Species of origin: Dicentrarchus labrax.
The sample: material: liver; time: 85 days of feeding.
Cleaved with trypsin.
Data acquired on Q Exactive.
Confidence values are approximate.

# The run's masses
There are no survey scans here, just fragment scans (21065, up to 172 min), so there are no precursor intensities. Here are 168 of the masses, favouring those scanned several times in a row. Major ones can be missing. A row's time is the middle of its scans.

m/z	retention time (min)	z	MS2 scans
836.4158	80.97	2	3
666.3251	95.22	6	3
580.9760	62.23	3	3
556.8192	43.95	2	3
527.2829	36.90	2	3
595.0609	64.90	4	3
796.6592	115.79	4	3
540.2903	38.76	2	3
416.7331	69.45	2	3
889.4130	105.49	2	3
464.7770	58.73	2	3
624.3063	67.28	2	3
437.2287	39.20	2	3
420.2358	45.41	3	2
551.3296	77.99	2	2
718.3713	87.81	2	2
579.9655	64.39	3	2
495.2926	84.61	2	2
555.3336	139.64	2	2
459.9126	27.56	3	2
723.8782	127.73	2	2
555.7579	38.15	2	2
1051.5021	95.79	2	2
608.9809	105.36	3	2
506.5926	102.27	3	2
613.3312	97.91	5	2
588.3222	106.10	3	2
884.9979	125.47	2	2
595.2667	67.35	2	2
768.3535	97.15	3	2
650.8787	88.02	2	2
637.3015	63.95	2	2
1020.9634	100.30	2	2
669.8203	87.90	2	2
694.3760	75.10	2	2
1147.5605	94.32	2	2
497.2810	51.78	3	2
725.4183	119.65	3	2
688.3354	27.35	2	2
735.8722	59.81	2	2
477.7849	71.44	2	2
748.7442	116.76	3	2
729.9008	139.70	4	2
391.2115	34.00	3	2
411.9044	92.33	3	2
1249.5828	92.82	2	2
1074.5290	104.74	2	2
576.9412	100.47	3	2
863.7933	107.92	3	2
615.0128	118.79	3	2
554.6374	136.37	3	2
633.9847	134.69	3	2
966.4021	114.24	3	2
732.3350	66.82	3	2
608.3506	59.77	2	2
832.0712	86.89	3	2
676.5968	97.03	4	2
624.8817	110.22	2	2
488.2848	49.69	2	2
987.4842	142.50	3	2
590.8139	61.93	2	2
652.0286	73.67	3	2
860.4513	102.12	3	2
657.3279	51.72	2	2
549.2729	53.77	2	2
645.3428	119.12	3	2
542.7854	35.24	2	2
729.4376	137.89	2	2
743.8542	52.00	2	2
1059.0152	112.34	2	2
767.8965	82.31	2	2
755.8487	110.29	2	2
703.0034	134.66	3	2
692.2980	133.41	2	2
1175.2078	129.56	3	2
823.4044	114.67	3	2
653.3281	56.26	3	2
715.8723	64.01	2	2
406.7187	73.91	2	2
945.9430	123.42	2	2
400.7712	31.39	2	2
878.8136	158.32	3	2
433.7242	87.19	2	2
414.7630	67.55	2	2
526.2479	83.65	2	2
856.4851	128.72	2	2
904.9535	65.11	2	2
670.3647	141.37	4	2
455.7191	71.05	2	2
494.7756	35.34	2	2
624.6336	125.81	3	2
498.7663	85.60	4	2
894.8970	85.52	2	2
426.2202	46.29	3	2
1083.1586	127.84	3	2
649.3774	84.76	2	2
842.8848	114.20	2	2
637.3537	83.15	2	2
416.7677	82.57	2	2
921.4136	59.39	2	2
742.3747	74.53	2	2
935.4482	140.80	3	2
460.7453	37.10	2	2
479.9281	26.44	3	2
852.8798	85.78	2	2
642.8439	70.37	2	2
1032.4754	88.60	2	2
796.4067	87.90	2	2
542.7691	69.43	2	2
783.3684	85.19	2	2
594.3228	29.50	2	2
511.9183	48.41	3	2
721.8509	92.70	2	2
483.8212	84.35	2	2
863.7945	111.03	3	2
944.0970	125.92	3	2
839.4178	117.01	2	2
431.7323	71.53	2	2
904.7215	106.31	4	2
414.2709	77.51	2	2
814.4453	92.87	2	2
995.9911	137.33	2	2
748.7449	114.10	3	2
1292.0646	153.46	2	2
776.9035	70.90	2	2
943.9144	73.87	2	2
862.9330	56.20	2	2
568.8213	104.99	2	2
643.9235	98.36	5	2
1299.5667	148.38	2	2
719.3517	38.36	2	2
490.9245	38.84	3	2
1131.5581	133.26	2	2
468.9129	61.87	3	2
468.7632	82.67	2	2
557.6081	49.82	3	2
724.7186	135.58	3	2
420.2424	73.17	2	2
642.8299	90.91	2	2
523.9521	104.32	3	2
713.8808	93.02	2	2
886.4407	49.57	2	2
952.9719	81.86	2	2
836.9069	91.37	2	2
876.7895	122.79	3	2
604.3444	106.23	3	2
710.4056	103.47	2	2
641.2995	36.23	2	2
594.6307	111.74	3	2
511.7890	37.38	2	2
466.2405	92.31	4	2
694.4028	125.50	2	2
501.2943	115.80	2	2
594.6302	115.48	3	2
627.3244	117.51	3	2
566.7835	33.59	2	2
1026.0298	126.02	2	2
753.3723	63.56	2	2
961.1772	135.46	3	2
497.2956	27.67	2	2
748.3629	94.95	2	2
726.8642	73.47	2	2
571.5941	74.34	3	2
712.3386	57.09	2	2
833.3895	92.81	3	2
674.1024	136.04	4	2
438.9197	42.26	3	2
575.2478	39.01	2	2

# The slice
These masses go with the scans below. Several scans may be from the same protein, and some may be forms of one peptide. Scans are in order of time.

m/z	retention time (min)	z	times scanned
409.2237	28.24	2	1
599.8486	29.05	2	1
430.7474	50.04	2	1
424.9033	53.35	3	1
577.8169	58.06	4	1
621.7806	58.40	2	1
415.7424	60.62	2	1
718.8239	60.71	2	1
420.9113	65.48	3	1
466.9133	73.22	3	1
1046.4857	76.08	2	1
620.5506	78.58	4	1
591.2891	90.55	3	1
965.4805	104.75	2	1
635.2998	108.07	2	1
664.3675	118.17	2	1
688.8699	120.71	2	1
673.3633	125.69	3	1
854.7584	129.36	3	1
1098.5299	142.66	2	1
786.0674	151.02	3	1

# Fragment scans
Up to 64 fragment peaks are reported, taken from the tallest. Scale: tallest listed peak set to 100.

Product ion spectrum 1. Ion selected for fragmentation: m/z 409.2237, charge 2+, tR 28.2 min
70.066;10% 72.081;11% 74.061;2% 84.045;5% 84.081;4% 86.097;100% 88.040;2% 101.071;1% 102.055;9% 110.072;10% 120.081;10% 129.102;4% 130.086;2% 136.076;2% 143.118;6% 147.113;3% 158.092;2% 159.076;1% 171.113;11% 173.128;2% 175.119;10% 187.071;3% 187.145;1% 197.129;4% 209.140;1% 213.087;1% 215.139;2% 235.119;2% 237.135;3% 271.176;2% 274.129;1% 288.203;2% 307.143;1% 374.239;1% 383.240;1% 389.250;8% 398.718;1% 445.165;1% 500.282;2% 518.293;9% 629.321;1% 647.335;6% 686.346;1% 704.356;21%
What each peak is: y1 at 175.119, y2 at 288.203, y3 at 389.250, y4 at 518.293, y5 at 647.335, y6 at 704.356, b2 at 171.113, y1-NH3 at 158.092, y2-NH3 at 271.176, y4-H2O at 500.282, y5-H2O at 629.321, y6-H2O at 686.346, a2 at 143.118, int GE-CO at 159.076, int GE at 187.071, int TL-CO at 187.145, int TL-H2O at 197.129, int TL at 215.139, Imm-T at 74.061, Imm-E-H2O at 84.045, Imm-L/I at 86.097, Imm-E at 102.055
Candidates, best first:
  LGEETLR (very high)

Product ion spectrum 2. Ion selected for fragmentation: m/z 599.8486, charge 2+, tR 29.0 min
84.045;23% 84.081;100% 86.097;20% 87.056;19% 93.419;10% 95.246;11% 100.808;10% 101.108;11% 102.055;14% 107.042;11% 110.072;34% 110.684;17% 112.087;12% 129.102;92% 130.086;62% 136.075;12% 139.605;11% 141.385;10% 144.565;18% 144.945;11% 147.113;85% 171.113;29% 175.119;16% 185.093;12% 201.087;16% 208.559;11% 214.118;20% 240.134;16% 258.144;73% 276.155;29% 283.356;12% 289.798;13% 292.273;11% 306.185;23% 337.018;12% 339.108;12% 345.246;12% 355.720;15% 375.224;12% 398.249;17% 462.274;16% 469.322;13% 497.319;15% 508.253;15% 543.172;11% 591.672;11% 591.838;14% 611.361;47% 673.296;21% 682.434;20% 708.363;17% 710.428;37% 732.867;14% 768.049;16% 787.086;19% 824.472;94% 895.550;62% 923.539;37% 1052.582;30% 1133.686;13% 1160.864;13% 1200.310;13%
What each peak is: y1 at 147.113, y2 at 276.155, y3 at 375.224, b3 at 398.249, b4 at 497.319, b5 at 611.361, b5(2+) at 306.185, b6 at 710.428, b6(2+) at 355.720, b7 at 824.472, b8 at 923.539, b8(2+) at 462.274, b9 at 1052.582, y1-H2O at 129.102, y1-NH3 at 130.086, y2-H2O at 258.144, a4 at 469.322, a6 at 682.434, a8 at 895.550, int VN at 214.118, Imm-E-H2O at 84.045, Imm-K-NH3 at 84.081, Imm-L/I at 86.097, Imm-N at 87.056, Imm-K at 101.108, Imm-E at 102.055, Imm-R-NH3 at 112.087
Candidates, best first:
  RLQVNVNVEK (very high)

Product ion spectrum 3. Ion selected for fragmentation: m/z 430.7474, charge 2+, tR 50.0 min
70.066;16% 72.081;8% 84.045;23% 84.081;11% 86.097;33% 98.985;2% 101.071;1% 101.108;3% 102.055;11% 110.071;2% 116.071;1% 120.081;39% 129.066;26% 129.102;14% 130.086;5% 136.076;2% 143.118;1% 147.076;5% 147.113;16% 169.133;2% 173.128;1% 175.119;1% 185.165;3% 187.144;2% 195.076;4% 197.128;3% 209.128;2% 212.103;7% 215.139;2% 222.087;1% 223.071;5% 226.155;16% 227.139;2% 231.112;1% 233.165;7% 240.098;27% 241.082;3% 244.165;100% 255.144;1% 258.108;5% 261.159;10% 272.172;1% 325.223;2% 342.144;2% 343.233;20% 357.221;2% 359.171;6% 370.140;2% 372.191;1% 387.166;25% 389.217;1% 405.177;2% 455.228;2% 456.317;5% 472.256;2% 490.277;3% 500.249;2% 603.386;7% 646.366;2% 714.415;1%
What each peak is: y1 at 147.113, y2 at 244.165, y3 at 343.233, y4 at 456.317, y5 at 603.386, b2 at 258.108, b3 at 405.177, y1-H2O at 129.102, y1-NH3 at 130.086, y2-H2O at 226.155, y2-NH3 at 227.139, y3-H2O at 325.223, y6-NH3 at 714.415, b2-H2O at 240.098, b2-NH3 at 241.082, b3-H2O at 387.166, b4-H2O at 500.249, a1 at 102.055, int VP-CO at 169.133, int VP at 197.128, int FL-CO at 233.165, int FL at 261.159, int QFL at 389.217, Imm-P at 70.066, Imm-V at 72.081, Imm-E-H2O at 84.045, Imm-K-NH3 at 84.081, Imm-L/I at 86.097, Imm-Q at 101.071, Imm-K at 101.108, Imm-F at 120.081
Candidates, best first:
  EQFLVPK (very high)

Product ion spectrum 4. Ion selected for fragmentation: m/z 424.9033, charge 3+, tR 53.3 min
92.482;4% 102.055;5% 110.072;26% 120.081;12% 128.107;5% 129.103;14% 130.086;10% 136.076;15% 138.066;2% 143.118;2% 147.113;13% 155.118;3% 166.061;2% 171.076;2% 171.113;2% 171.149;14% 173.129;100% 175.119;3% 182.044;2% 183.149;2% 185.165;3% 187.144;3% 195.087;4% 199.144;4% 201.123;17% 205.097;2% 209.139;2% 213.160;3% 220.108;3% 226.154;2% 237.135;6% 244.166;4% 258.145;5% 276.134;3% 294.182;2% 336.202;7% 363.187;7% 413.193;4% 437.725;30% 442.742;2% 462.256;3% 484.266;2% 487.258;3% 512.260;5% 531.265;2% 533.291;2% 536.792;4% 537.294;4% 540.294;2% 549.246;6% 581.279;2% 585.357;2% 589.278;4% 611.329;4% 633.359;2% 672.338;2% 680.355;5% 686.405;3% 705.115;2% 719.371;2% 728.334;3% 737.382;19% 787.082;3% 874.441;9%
What each peak is: y1 at 147.113, y3 at 363.187, y4 at 462.256, y5 at 533.291, y6 at 680.355, y7 at 737.382, y8 at 874.441, y8(2+) at 437.725, y9(2+) at 487.258, y10(2+) at 536.792, b2 at 201.123, y1-H2O at 129.103, y1-NH3 at 130.086, y2-H2O at 258.145, y7-H2O at 719.371, a2 at 173.129, int AV-CO at 143.118, int AV at 171.113, int VV-CO at 171.149, int LV-CO at 185.165, int HG at 195.087, int VV at 199.144, int GF at 205.097, int VH-CO at 209.139, int LV at 213.160, int VH at 237.135, int GFA at 276.134, int VVH at 336.202, int HGFA at 413.193, Imm-E at 102.055, Imm-H at 110.072, Imm-F at 120.081, y10(2+) 13C at 537.294
Candidates, best first:
  SLVVHGFAVSEK (very high)

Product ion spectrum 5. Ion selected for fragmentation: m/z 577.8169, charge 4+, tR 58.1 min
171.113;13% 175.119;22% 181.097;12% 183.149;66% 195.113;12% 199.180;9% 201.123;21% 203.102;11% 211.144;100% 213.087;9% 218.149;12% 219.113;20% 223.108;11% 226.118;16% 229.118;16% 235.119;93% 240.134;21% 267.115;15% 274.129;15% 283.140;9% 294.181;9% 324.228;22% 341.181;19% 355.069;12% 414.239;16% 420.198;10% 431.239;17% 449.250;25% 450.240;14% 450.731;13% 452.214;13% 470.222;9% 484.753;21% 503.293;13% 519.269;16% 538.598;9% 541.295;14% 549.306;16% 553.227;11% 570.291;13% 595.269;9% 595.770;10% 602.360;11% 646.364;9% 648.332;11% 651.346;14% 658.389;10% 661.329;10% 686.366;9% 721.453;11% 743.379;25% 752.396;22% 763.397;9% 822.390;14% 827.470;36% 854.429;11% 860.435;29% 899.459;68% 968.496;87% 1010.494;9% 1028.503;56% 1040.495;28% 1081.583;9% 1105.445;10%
What each peak is: y2 at 218.149, y4 at 450.240, y5 at 549.306, y6 at 686.366, y9 at 968.496, y9(2+) at 484.753, y10 at 1081.583, y10(2+) at 541.295, y12(2+) at 646.364, b2 at 235.119, b4 at 449.250, b6 at 661.329, y2-NH3 at 201.123, b8-H2O(2+) at 450.731, int PAN at 283.140, int PLL at 324.228, int PDK at 341.181, int PANH at 420.198, int PDKE at 470.222, int PANHV at 519.269
Candidates, best first:
  HPTIPDKEVPLLPANHVTMAK (very high)

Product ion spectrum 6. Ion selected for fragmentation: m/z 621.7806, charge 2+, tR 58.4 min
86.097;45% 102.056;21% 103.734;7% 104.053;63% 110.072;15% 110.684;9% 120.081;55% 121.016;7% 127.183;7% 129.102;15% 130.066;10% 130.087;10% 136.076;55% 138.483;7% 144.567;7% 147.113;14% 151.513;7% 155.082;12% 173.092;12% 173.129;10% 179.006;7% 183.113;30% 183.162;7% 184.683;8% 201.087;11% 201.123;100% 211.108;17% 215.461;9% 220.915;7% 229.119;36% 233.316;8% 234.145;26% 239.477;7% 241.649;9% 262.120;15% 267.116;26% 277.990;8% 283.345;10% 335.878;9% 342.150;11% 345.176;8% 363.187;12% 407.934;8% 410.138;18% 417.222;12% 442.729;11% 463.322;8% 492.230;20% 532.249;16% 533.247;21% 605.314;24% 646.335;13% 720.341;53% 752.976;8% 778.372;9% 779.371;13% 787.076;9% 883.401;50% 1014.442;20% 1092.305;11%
What each peak is: y1 at 147.113, y2 at 234.145, y3 at 363.187, y4 at 492.230, y5 at 605.314, y6 at 720.341, y7 at 883.401, y8 at 1014.442, b2 at 229.119, y1-H2O at 129.102, y1-NH3 at 130.087, y3-H2O at 345.176, b2-H2O at 211.108, b3-H2O at 342.150, a1 at 102.056, a2 at 201.123, int MYD at 410.138, Imm-L/I at 86.097, Imm-M at 104.053, Imm-Y at 136.076
Candidates, best first:
  EVMYDLEESK (very high)

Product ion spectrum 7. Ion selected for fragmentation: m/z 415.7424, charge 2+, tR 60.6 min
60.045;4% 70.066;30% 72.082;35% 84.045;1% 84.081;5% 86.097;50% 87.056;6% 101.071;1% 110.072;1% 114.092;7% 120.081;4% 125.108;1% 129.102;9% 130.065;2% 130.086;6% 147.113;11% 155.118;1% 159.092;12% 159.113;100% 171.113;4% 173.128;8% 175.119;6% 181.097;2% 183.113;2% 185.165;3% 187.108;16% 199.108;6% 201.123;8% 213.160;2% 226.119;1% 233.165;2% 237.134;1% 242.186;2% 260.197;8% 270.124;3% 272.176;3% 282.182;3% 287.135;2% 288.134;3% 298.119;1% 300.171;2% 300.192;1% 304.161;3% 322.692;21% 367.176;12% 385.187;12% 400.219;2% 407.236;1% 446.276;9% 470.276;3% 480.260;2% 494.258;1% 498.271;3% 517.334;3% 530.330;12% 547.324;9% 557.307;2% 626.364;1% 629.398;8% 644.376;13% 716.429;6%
What each peak is: no ion series assigned
Candidates, best first: no reliable match

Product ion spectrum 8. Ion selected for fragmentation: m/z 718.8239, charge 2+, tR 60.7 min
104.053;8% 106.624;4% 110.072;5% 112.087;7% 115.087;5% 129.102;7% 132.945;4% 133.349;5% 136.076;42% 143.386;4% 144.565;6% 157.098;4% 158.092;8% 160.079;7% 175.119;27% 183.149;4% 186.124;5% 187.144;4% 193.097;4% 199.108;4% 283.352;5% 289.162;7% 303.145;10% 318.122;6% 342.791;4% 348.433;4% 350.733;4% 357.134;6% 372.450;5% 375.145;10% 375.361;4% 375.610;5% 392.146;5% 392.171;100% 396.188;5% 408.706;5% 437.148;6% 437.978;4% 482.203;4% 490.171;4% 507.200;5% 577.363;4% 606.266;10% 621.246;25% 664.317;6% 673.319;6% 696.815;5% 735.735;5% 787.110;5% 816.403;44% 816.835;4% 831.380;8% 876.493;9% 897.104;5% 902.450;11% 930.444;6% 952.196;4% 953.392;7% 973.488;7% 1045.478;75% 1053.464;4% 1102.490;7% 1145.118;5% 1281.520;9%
What each peak is: y1 at 175.119, y3 at 392.171, y4 at 507.200, y5 at 606.266, y7 at 816.403, y7(2+) at 408.706, b5 at 621.246, b7 at 831.380, b8 at 930.444, b9 at 1045.478, b10 at 1102.490, y1-NH3 at 158.092, y2-NH3 at 318.122, y3-NH3 at 375.145, y4-NH3 at 490.171, a8 at 902.450, Imm-R-NH3 at 112.087, Imm-Y at 136.076
Candidates, best first:
  C[Pyro-carbamidomethyl]TGYRPIVDGC[Carbamidomethyl]R (moderate)

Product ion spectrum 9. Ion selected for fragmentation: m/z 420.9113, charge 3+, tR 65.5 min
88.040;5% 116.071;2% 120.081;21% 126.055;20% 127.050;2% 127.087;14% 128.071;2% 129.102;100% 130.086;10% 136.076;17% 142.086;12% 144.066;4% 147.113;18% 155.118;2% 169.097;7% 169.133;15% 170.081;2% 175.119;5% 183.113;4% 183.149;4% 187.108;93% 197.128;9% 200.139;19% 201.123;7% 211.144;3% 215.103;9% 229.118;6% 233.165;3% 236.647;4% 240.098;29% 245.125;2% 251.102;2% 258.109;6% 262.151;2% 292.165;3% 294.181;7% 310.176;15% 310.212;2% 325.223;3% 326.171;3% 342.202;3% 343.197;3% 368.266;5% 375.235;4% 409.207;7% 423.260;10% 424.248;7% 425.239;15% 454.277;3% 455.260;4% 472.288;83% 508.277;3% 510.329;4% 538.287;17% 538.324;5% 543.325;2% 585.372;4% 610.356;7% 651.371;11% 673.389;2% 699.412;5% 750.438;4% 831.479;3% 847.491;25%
What each peak is: y1 at 147.113, y2 at 310.176, y3 at 423.260, y4 at 538.287, y5 at 651.371, y6 at 750.438, y7 at 847.491, y7(2+) at 424.248, b2 at 215.103, b6 at 610.356, y1-H2O at 129.102, y1-NH3 at 130.086, y2-H2O at 292.165, a1 at 88.040, a2 at 187.108, int PVI at 310.212, int KPV at 325.223, int IDL at 342.202, int PVID at 425.239, int PVIDL at 538.324, Imm-Y at 136.076
Candidates, best first:
  DVAKPVIDLYK (very high)

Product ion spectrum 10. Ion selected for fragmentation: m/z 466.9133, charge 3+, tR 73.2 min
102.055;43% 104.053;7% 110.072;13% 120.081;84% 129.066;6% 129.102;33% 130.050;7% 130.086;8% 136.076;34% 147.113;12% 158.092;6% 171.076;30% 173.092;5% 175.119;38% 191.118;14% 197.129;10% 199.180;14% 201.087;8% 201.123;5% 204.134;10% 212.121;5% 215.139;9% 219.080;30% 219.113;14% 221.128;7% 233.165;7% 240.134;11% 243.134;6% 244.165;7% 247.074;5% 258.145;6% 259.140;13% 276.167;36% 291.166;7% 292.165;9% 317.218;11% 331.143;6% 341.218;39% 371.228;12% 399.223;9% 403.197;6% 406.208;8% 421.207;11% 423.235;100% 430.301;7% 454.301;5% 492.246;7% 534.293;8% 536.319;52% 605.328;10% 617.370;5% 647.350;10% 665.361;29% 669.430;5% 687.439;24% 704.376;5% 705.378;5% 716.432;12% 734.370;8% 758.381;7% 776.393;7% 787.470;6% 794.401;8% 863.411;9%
What each peak is: y1 at 175.119, y2 at 276.167, y3 at 423.235, y3(2+) at 212.121, y4 at 536.319, y5 at 665.361, y6 at 794.401, b2 at 292.165, b3 at 421.207, b4 at 534.293, b5 at 605.328, b6 at 734.370, b7 at 863.411, y1-NH3 at 158.092, y2-NH3 at 259.140, y3-NH3 at 406.208, y5-H2O at 647.350, y6-H2O at 776.393, b3-H2O at 403.197, int AE-CO at 173.092, int AE at 201.087, int EI-CO at 215.139, int KE-H2O at 240.134, int EI at 243.134, int KE at 258.145, int KEI at 371.228, Imm-E at 102.055, Imm-F at 120.081, Imm-Y at 136.076
Candidates, best first:
  YKEIAEELFTR (very high)
Probably co-isolated: FAVYLPPK, 2+, precursor 467.77. Ions: y1 at 147.113, b2 at 219.113, y2 at 244.165, y3 at 341.218, y4 at 454.301, y6 at 716.432, y7 at 787.470

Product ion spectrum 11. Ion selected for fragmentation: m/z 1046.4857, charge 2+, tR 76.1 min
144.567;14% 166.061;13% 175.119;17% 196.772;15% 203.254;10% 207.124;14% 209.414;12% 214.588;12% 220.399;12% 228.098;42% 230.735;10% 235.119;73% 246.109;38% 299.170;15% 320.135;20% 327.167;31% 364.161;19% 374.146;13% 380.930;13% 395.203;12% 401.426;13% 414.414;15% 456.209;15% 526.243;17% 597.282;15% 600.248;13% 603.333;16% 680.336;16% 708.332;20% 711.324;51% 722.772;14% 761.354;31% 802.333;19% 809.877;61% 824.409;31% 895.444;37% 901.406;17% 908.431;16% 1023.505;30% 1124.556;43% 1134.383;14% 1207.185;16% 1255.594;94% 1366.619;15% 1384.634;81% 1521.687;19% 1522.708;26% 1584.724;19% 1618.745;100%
What each peak is: y1 at 175.119, y3 at 395.203, y4 at 526.243, y5 at 597.282, y6 at 711.324, y7 at 824.409, y8 at 895.444, y9 at 1023.505, y10 at 1124.556, y11 at 1255.594, y12 at 1384.634, y13 at 1521.687, y13(2+) at 761.354, y14 at 1618.745, y14(2+) at 809.877, b3 at 246.109, b7 at 708.332, y12-H2O at 1366.619, b3-H2O at 228.098, b4-H2O at 327.167, b5-H2O at 456.209, a7 at 680.336, int PH-CO at 207.124, int PH at 235.119, int AIN at 299.170, int EPH at 364.161
Candidates, best first:
  SGTVEPHEMTQAINAMGYR (very high)

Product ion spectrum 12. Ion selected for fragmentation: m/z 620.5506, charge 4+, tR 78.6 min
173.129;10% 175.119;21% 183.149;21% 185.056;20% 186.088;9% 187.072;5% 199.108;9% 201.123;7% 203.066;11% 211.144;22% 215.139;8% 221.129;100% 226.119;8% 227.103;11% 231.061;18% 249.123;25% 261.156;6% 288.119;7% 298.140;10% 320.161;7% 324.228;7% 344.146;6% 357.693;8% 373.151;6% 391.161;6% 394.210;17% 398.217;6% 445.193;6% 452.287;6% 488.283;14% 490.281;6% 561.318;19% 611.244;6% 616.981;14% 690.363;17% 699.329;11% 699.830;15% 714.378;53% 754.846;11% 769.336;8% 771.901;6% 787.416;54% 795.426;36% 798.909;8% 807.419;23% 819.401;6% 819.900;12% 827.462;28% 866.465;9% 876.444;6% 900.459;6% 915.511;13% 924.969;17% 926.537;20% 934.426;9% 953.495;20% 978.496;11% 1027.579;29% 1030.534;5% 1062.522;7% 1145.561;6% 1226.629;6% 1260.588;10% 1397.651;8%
What each peak is: y1 at 175.119, y4 at 490.281, y5 at 561.318, y6 at 690.363, y7 at 787.416, y7(2+) at 394.210, y8 at 915.511, y9 at 1030.534, y10 at 1145.561, y11 at 1260.588, y12 at 1397.651, y12(2+) at 699.329, y14(2+) at 819.900, y15(2+) at 876.444, y16(2+) at 924.969, y16(3+) at 616.981, b2 at 231.061, b3 at 344.146, b4 at 445.193, y13-NH3(2+) at 754.846, a2 at 203.066, int TGE at 288.119, int PEA at 298.140, int PLI at 324.228, int PLIQ at 452.287, y12(2+) 13C at 699.830
Candidates, best first:
  DDITGEPLIQHDDDKPEALMAR (very high)
Probably co-isolated: ANSYTVSSVSAPSWLHR, 3+, precursor 621.31. Ions: b2 at 186.088, y6 at 795.426, y7 at 866.465, y8 at 953.495, y11 at 1226.629

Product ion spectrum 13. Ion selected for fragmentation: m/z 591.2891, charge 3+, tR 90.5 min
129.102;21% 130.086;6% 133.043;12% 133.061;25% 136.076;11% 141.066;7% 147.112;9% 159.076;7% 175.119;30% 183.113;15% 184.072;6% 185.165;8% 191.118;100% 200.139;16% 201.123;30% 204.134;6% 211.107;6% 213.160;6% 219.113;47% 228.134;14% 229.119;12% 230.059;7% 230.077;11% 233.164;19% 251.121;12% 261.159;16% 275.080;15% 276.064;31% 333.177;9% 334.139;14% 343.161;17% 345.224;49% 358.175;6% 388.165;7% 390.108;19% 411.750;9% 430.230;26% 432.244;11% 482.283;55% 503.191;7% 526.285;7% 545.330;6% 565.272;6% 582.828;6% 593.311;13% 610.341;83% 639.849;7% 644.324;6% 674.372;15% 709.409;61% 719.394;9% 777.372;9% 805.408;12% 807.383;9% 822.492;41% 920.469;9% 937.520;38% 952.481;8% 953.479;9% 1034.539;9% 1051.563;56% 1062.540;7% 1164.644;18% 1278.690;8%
What each peak is: y1 at 175.119, y3 at 345.224, y4 at 482.283, y5 at 610.341, y6 at 709.409, y7 at 822.492, y7(2+) at 411.750, y8 at 937.520, y9 at 1051.563, y9(2+) at 526.285, y10 at 1164.644, y10(2+) at 582.828, y11 at 1278.690, y11(2+) at 639.849, y13(2+) at 777.372, b2 at 219.113, b3 at 334.139, y5-NH3 at 593.311, y9-NH3 at 1034.539, a2 at 191.118, int LV-CO at 185.165, int NL-CO at 200.139, int DL-CO at 201.123, int LV at 213.160, int NL at 228.134, int DL at 229.119, int ND at 230.077, int C[Carbamidomethyl]N at 275.080, int DC[Carbamidomethyl] at 276.064, int LND at 343.161, int C[Carbamidomethyl]NL at 388.165, int DC[Carbamidomethyl]N at 390.108, int DC[Carbamidomethyl]NL at 503.191, Imm-C(cam) at 133.043
Candidates, best first:
  FADC[Carbamidomethyl]NLNDLVQHGLR (very high)

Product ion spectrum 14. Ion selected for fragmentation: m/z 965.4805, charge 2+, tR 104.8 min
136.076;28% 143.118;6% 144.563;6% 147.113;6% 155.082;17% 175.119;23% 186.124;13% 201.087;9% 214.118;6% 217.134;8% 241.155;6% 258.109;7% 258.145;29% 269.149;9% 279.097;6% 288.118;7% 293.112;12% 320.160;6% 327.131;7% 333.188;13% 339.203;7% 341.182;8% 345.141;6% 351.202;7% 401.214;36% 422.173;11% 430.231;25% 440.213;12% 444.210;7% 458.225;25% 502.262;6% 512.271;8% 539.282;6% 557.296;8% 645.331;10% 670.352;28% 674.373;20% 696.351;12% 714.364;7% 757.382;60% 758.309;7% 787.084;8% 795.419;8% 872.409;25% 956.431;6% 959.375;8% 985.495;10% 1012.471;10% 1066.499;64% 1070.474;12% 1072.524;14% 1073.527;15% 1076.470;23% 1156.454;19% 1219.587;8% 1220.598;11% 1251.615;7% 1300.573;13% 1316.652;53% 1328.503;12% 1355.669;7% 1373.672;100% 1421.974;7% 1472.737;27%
What each peak is: y1 at 175.119, y3 at 401.214, y4 at 502.262, y6 at 670.352, y7 at 757.382, y8 at 872.409, y9 at 985.495, y10 at 1072.524, y11 at 1219.587, y12 at 1316.652, y13 at 1373.672, y14 at 1472.737, b2 at 201.087, b3 at 288.118, b4 at 345.141, b5 at 458.225, b6 at 557.296, y13-H2O at 1355.669, b4-H2O at 327.131, b5-H2O at 440.213, b6-H2O at 539.282, a5 at 430.231, int GP at 155.082, int SGL at 258.145, y10 13C at 1073.527, y11 13C at 1220.598
Candidates, best first:
  AESGLVGPFSLDSPATPER (very high)

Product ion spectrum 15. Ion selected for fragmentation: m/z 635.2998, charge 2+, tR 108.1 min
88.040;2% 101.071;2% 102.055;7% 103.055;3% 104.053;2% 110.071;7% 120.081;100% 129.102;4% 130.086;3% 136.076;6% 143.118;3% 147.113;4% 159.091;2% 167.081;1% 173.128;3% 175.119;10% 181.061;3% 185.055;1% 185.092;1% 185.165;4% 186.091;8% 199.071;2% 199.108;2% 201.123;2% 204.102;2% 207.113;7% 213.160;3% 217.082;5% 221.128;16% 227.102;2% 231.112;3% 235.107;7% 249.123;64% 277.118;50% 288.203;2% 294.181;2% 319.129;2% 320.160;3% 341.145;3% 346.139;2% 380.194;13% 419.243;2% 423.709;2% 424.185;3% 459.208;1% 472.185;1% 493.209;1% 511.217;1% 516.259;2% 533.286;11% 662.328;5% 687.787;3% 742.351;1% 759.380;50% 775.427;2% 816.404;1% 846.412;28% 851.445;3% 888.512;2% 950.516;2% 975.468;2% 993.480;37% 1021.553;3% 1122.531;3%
What each peak is: y1 at 175.119, y2 at 288.203, y3 at 419.243, y4 at 533.286, y5 at 662.328, y6 at 759.380, y6(2+) at 380.194, y7 at 846.412, y7(2+) at 423.709, y8 at 993.480, y9 at 1122.531, b2 at 277.118, b3 at 424.185, b4 at 511.217, y4-NH3 at 516.259, y6-NH3 at 742.351, y8-H2O at 975.468, b4-H2O at 493.209, a2 at 249.123, int SP-H2O at 167.081, int SP at 185.092, int PE-CO at 199.108, int FS-CO at 207.113, int PE at 227.102, int FS at 235.107, int PEN at 341.145, int PENM at 472.185, Imm-E at 102.055, Imm-M at 104.053, Imm-F at 120.081
Candidates, best first:
  FEFSPENMLR (very high)

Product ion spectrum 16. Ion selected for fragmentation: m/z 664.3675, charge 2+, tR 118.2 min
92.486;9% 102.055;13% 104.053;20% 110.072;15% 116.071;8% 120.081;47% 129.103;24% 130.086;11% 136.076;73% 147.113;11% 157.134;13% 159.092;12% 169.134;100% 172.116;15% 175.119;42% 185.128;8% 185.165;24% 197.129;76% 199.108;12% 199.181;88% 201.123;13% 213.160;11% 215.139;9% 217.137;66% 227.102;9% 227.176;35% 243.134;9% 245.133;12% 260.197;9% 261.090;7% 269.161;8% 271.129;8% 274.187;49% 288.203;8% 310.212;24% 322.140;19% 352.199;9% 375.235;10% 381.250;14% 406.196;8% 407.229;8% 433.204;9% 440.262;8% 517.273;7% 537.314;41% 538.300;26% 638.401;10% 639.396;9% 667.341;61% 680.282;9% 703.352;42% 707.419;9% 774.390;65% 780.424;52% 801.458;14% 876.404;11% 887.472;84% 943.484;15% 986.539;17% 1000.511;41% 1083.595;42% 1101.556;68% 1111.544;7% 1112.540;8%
What each peak is: y1 at 175.119, y3 at 375.235, y4 at 538.300, y5 at 667.341, y6 at 780.424, y7 at 943.484, y8 at 1000.511, y9 at 1101.556, b2 at 227.176, b3-H2O at 310.212, a2 at 199.181, int TGY at 322.140, int YLE at 406.196, Imm-E at 102.055, Imm-Y at 136.076
Candidates, best first:
  LLTGYLEYLSR (very high)

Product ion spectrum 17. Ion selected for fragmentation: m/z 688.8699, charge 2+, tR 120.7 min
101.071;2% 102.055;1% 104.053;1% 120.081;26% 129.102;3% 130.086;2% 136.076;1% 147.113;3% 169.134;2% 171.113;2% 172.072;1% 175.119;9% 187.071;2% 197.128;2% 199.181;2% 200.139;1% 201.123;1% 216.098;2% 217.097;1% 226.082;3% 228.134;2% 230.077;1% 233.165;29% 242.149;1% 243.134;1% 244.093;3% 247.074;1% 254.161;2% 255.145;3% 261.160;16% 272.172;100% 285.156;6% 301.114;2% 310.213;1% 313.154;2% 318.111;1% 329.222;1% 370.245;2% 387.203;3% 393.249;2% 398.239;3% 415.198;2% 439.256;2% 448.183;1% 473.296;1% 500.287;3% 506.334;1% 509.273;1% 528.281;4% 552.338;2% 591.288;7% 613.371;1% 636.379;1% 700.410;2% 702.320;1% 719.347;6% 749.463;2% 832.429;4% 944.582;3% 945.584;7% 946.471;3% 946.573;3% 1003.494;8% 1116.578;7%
What each peak is: y1 at 175.119, y2 at 272.172, y5 at 591.288, y6 at 719.347, y7 at 832.429, y8 at 946.471, y9 at 1003.494, y10 at 1116.578, b2 at 261.160, y2-H2O at 254.161, y2-NH3 at 255.145, y6-NH3 at 702.320, b5-NH3 at 528.281, a2 at 233.165, int LG at 171.113, int GN at 172.072, int NL-CO at 200.139, int NL at 228.134, int LQ at 242.149, int LGN at 285.156, int LLGN at 398.239, int QGFD at 448.183, Imm-Q at 101.071, Imm-F at 120.081
Candidates, best first:
  FLLGNLQGFDPR (very high)
Probably co-isolated: ADNEPVIELFVK, 2+, precursor 687.37. Ions: y1 at 147.113, b2 at 187.071, b3 at 301.114, y3 at 393.249, y4 at 506.334, y8 at 944.582

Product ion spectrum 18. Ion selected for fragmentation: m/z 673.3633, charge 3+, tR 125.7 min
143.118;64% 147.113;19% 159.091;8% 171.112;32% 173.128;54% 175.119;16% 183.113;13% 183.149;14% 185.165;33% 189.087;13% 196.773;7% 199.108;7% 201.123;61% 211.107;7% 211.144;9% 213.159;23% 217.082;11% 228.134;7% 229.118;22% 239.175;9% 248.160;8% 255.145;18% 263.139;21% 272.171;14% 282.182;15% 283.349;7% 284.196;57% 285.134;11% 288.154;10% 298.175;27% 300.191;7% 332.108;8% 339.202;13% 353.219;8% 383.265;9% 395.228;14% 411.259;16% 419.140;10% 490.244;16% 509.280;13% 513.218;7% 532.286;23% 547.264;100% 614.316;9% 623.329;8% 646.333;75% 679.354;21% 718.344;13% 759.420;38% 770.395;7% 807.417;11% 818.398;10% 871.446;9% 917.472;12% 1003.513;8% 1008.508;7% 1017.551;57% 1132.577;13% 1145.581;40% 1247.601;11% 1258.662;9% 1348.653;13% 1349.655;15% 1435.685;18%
What each peak is: y1 at 147.113, y2 at 248.160, y3 at 395.228, y4 at 532.286, y5 at 679.354, y6 at 807.417, y8 at 1017.551, y8(2+) at 509.280, y9 at 1132.577, y10 at 1247.601, y11 at 1348.653, y12 at 1435.685, y12(2+) at 718.344, y14(2+) at 818.398, b2 at 171.112, b3 at 284.196, b4 at 383.265, a2 at 143.118, int IVS-H2O at 282.182, int SLS at 288.154, int IVS at 300.191, int TDD at 332.108, int PLQ at 339.202, int STDD at 419.140, int PLQFH at 623.329, int PLQFHF at 770.395, y11 13C at 1349.655
Candidates, best first:
  GLIVSLSTDDPLQFHFTK (high)

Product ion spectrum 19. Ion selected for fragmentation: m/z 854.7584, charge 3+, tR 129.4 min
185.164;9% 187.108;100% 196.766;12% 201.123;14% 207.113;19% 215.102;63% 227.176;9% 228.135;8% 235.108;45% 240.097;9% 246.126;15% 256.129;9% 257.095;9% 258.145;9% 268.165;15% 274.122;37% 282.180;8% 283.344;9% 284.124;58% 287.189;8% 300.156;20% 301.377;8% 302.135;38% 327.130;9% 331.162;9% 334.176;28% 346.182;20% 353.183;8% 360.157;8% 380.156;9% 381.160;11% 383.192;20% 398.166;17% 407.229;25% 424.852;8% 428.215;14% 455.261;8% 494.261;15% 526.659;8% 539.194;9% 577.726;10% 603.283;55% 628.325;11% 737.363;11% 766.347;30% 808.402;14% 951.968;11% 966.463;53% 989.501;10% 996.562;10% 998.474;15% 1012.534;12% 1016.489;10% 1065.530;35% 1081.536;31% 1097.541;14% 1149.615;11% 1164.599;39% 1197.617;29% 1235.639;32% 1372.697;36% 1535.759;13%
What each peak is: y3 at 346.182, y6 at 603.283, y7 at 766.347, y9 at 966.463, y10 at 1065.530, y11 at 1164.599, y12 at 1235.639, y13 at 1372.697, y14 at 1535.759, y20(2+) at 1081.536, b2 at 215.102, b3 at 302.135, b3-H2O at 284.124, b4-H2O at 383.192, a2 at 187.108, int LS at 201.123, int AY-CO at 207.113, int AY at 235.108, int GEL at 300.156, int GELQ at 428.215
Candidates, best first:
  DVSVGELQQAYHAVVLSYGAEGNR (very high)

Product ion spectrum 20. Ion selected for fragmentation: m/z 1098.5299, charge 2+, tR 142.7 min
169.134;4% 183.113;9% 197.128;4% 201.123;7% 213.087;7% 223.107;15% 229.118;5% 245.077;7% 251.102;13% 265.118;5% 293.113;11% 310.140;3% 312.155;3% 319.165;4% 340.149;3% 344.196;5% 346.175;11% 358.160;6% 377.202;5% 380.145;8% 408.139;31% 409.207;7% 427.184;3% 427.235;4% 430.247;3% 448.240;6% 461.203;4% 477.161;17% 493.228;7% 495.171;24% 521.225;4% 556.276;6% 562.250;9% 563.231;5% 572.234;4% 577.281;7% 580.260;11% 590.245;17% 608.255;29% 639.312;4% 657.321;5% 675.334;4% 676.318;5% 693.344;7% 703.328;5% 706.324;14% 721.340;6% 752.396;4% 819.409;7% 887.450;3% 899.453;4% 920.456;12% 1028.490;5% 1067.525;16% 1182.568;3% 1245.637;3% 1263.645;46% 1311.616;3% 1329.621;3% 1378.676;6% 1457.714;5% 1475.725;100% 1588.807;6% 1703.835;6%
What each peak is: y3 at 377.202, y4 at 448.240, y5 at 577.281, y6 at 706.324, y7 at 819.409, y8 at 920.456, y9 at 1067.525, y11 at 1263.645, y12 at 1378.676, y13 at 1475.725, y14 at 1588.807, y15 at 1703.835, b2 at 201.123, b4 at 493.228, b5 at 608.255, b6 at 721.340, y11-H2O at 1245.637, y13-H2O at 1457.714, b2-H2O at 183.113, b3-H2O at 346.175, b5-H2O at 590.245, b6-H2O at 703.328, a5 at 580.260, a6 at 693.344, int PV-CO at 169.134, int PV at 197.128, int PD at 213.087, int SY-CO at 223.107, int DL at 229.118, int ED at 245.077, int SY at 251.102, int YE-CO at 265.118, int YE at 293.113, int PDP at 310.140, int DPV at 312.155, int EDL-H2O at 340.149, int PVF at 344.196, int EDL at 358.160, int SYE at 380.145, int YED at 408.139, int PDPV at 409.207, int SYED at 495.171, int YEDL at 521.225, int PDPVF at 556.276, int PDPVFT at 657.321
Candidates, best first:
  ISYEDLPDPVFTIEEATEK (very high)

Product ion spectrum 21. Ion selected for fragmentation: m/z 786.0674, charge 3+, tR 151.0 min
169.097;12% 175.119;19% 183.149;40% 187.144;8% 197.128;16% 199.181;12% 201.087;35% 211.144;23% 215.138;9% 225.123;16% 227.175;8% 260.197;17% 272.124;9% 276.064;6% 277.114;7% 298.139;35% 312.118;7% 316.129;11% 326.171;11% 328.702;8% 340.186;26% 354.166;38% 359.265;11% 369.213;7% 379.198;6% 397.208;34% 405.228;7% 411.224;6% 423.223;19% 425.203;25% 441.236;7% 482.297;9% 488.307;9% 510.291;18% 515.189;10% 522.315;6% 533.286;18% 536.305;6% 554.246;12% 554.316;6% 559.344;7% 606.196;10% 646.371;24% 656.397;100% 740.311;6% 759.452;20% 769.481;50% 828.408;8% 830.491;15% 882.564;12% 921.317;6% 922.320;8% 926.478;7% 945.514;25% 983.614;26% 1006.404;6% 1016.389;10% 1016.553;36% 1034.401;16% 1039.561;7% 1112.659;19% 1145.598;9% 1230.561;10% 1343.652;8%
What each peak is: y2 at 260.197, y3 at 359.265, y4 at 488.307, y5 at 559.344, y6 at 656.397, y6(2+) at 328.702, y7 at 769.481, y8 at 882.564, y9 at 983.614, y10 at 1112.659, b5 at 606.196, b7 at 921.317, b8 at 1034.401, b8-H2O at 1016.389, a8 at 1006.404, int PAE at 298.139, int ELP at 340.186, int PAEV at 397.208, int LPAE at 411.224, int PIET at 441.236, int PAEVL at 510.291, int PIETL at 554.316, b7 13C at 922.320
Candidates, best first:
  GSDC[Carbamidomethyl]WWELPIETLLPAEVLK (very high)

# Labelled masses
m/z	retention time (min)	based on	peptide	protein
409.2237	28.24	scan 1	LGEETLR	KYNU
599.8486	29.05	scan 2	RLQVNVNVEK	scarb2c
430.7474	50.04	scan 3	EQFLVPK	KYNU
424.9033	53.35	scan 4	SLVVHGFAVSEK	iars2
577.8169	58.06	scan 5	HPTIPDKEVPLLPANHVTMAK	iars2
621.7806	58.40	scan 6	EVMYDLEESK	ampd2a
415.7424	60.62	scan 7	unknown	-
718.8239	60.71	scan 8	C[Pyro-carbamidomethyl]TGYRPIVDGC[Carbamidomethyl]R (uncertain)	Xanthine dehydrogenase/oxidase (A0A8C4IQP1), if the peptide is right
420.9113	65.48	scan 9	DVAKPVIDLYK	AK3
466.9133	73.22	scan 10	YKEIAEELFTR	ampd2a
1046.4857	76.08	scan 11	SGTVEPHEMTQAINAMGYR	gca
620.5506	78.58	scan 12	DDITGEPLIQHDDDKPEALMAR	AK3
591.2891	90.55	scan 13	FADC[Carbamidomethyl]NLNDLVQHGLR	psma1
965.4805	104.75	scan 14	AESGLVGPFSLDSPATPER	Xanthine dehydrogenase/oxidase (A0A8C4IQP1)
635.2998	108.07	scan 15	FEFSPENMLR	Xanthine dehydrogenase/oxidase (A0A8C4IQP1)
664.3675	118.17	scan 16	LLTGYLEYLSR	KYNU
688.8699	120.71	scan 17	FLLGNLQGFDPR	iars2
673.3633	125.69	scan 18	GLIVSLSTDDPLQFHFTK	ampd2a
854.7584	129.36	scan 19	DVSVGELQQAYHAVVLSYGAEGNR	fdxr
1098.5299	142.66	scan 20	ISYEDLPDPVFTIEEATEK	Xanthine dehydrogenase/oxidase (A0A8C4IQP1)
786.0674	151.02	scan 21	GSDC[Carbamidomethyl]WWELPIETLLPAEVLK	iars2

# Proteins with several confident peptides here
- Scans 1, 3 and 16: 3 peptides of Kynureninase (KYNU, A0A8C4ECR1). These scans cover residues 44-50, 194-200 and 363-373 of its 469 residues.
- Scans 4, 5, 17 and 21: 4 peptides of Isoleucine--tRNA ligase, mitochondrial (iars2, A0A8C4GS66). These scans cover residues 366-386, 561-580, 677-688 and 758-769 of its 1039 residues.
- Scans 6, 10 and 18: 3 peptides of AMP deaminase (ampd2a, A0A8C4I0F2). These scans cover residues 189-199, 591-600 and 823-840 of its 948 residues.
- Scans 9 and 12: 2 peptides of GTP:AMP phosphotransferase AK3, mitochondrial (AK3, A0A8C4IMU6). These scans cover residues 148-169 and 175-185 of its 226 residues.
- Scans 14, 15 and 20: 3 peptides of Xanthine dehydrogenase/oxidase (A0A8C4IQP1). These scans cover residues 696-714, 967-976 and 1293-1311 of its 1339 residues. Scan 8 may belong here too.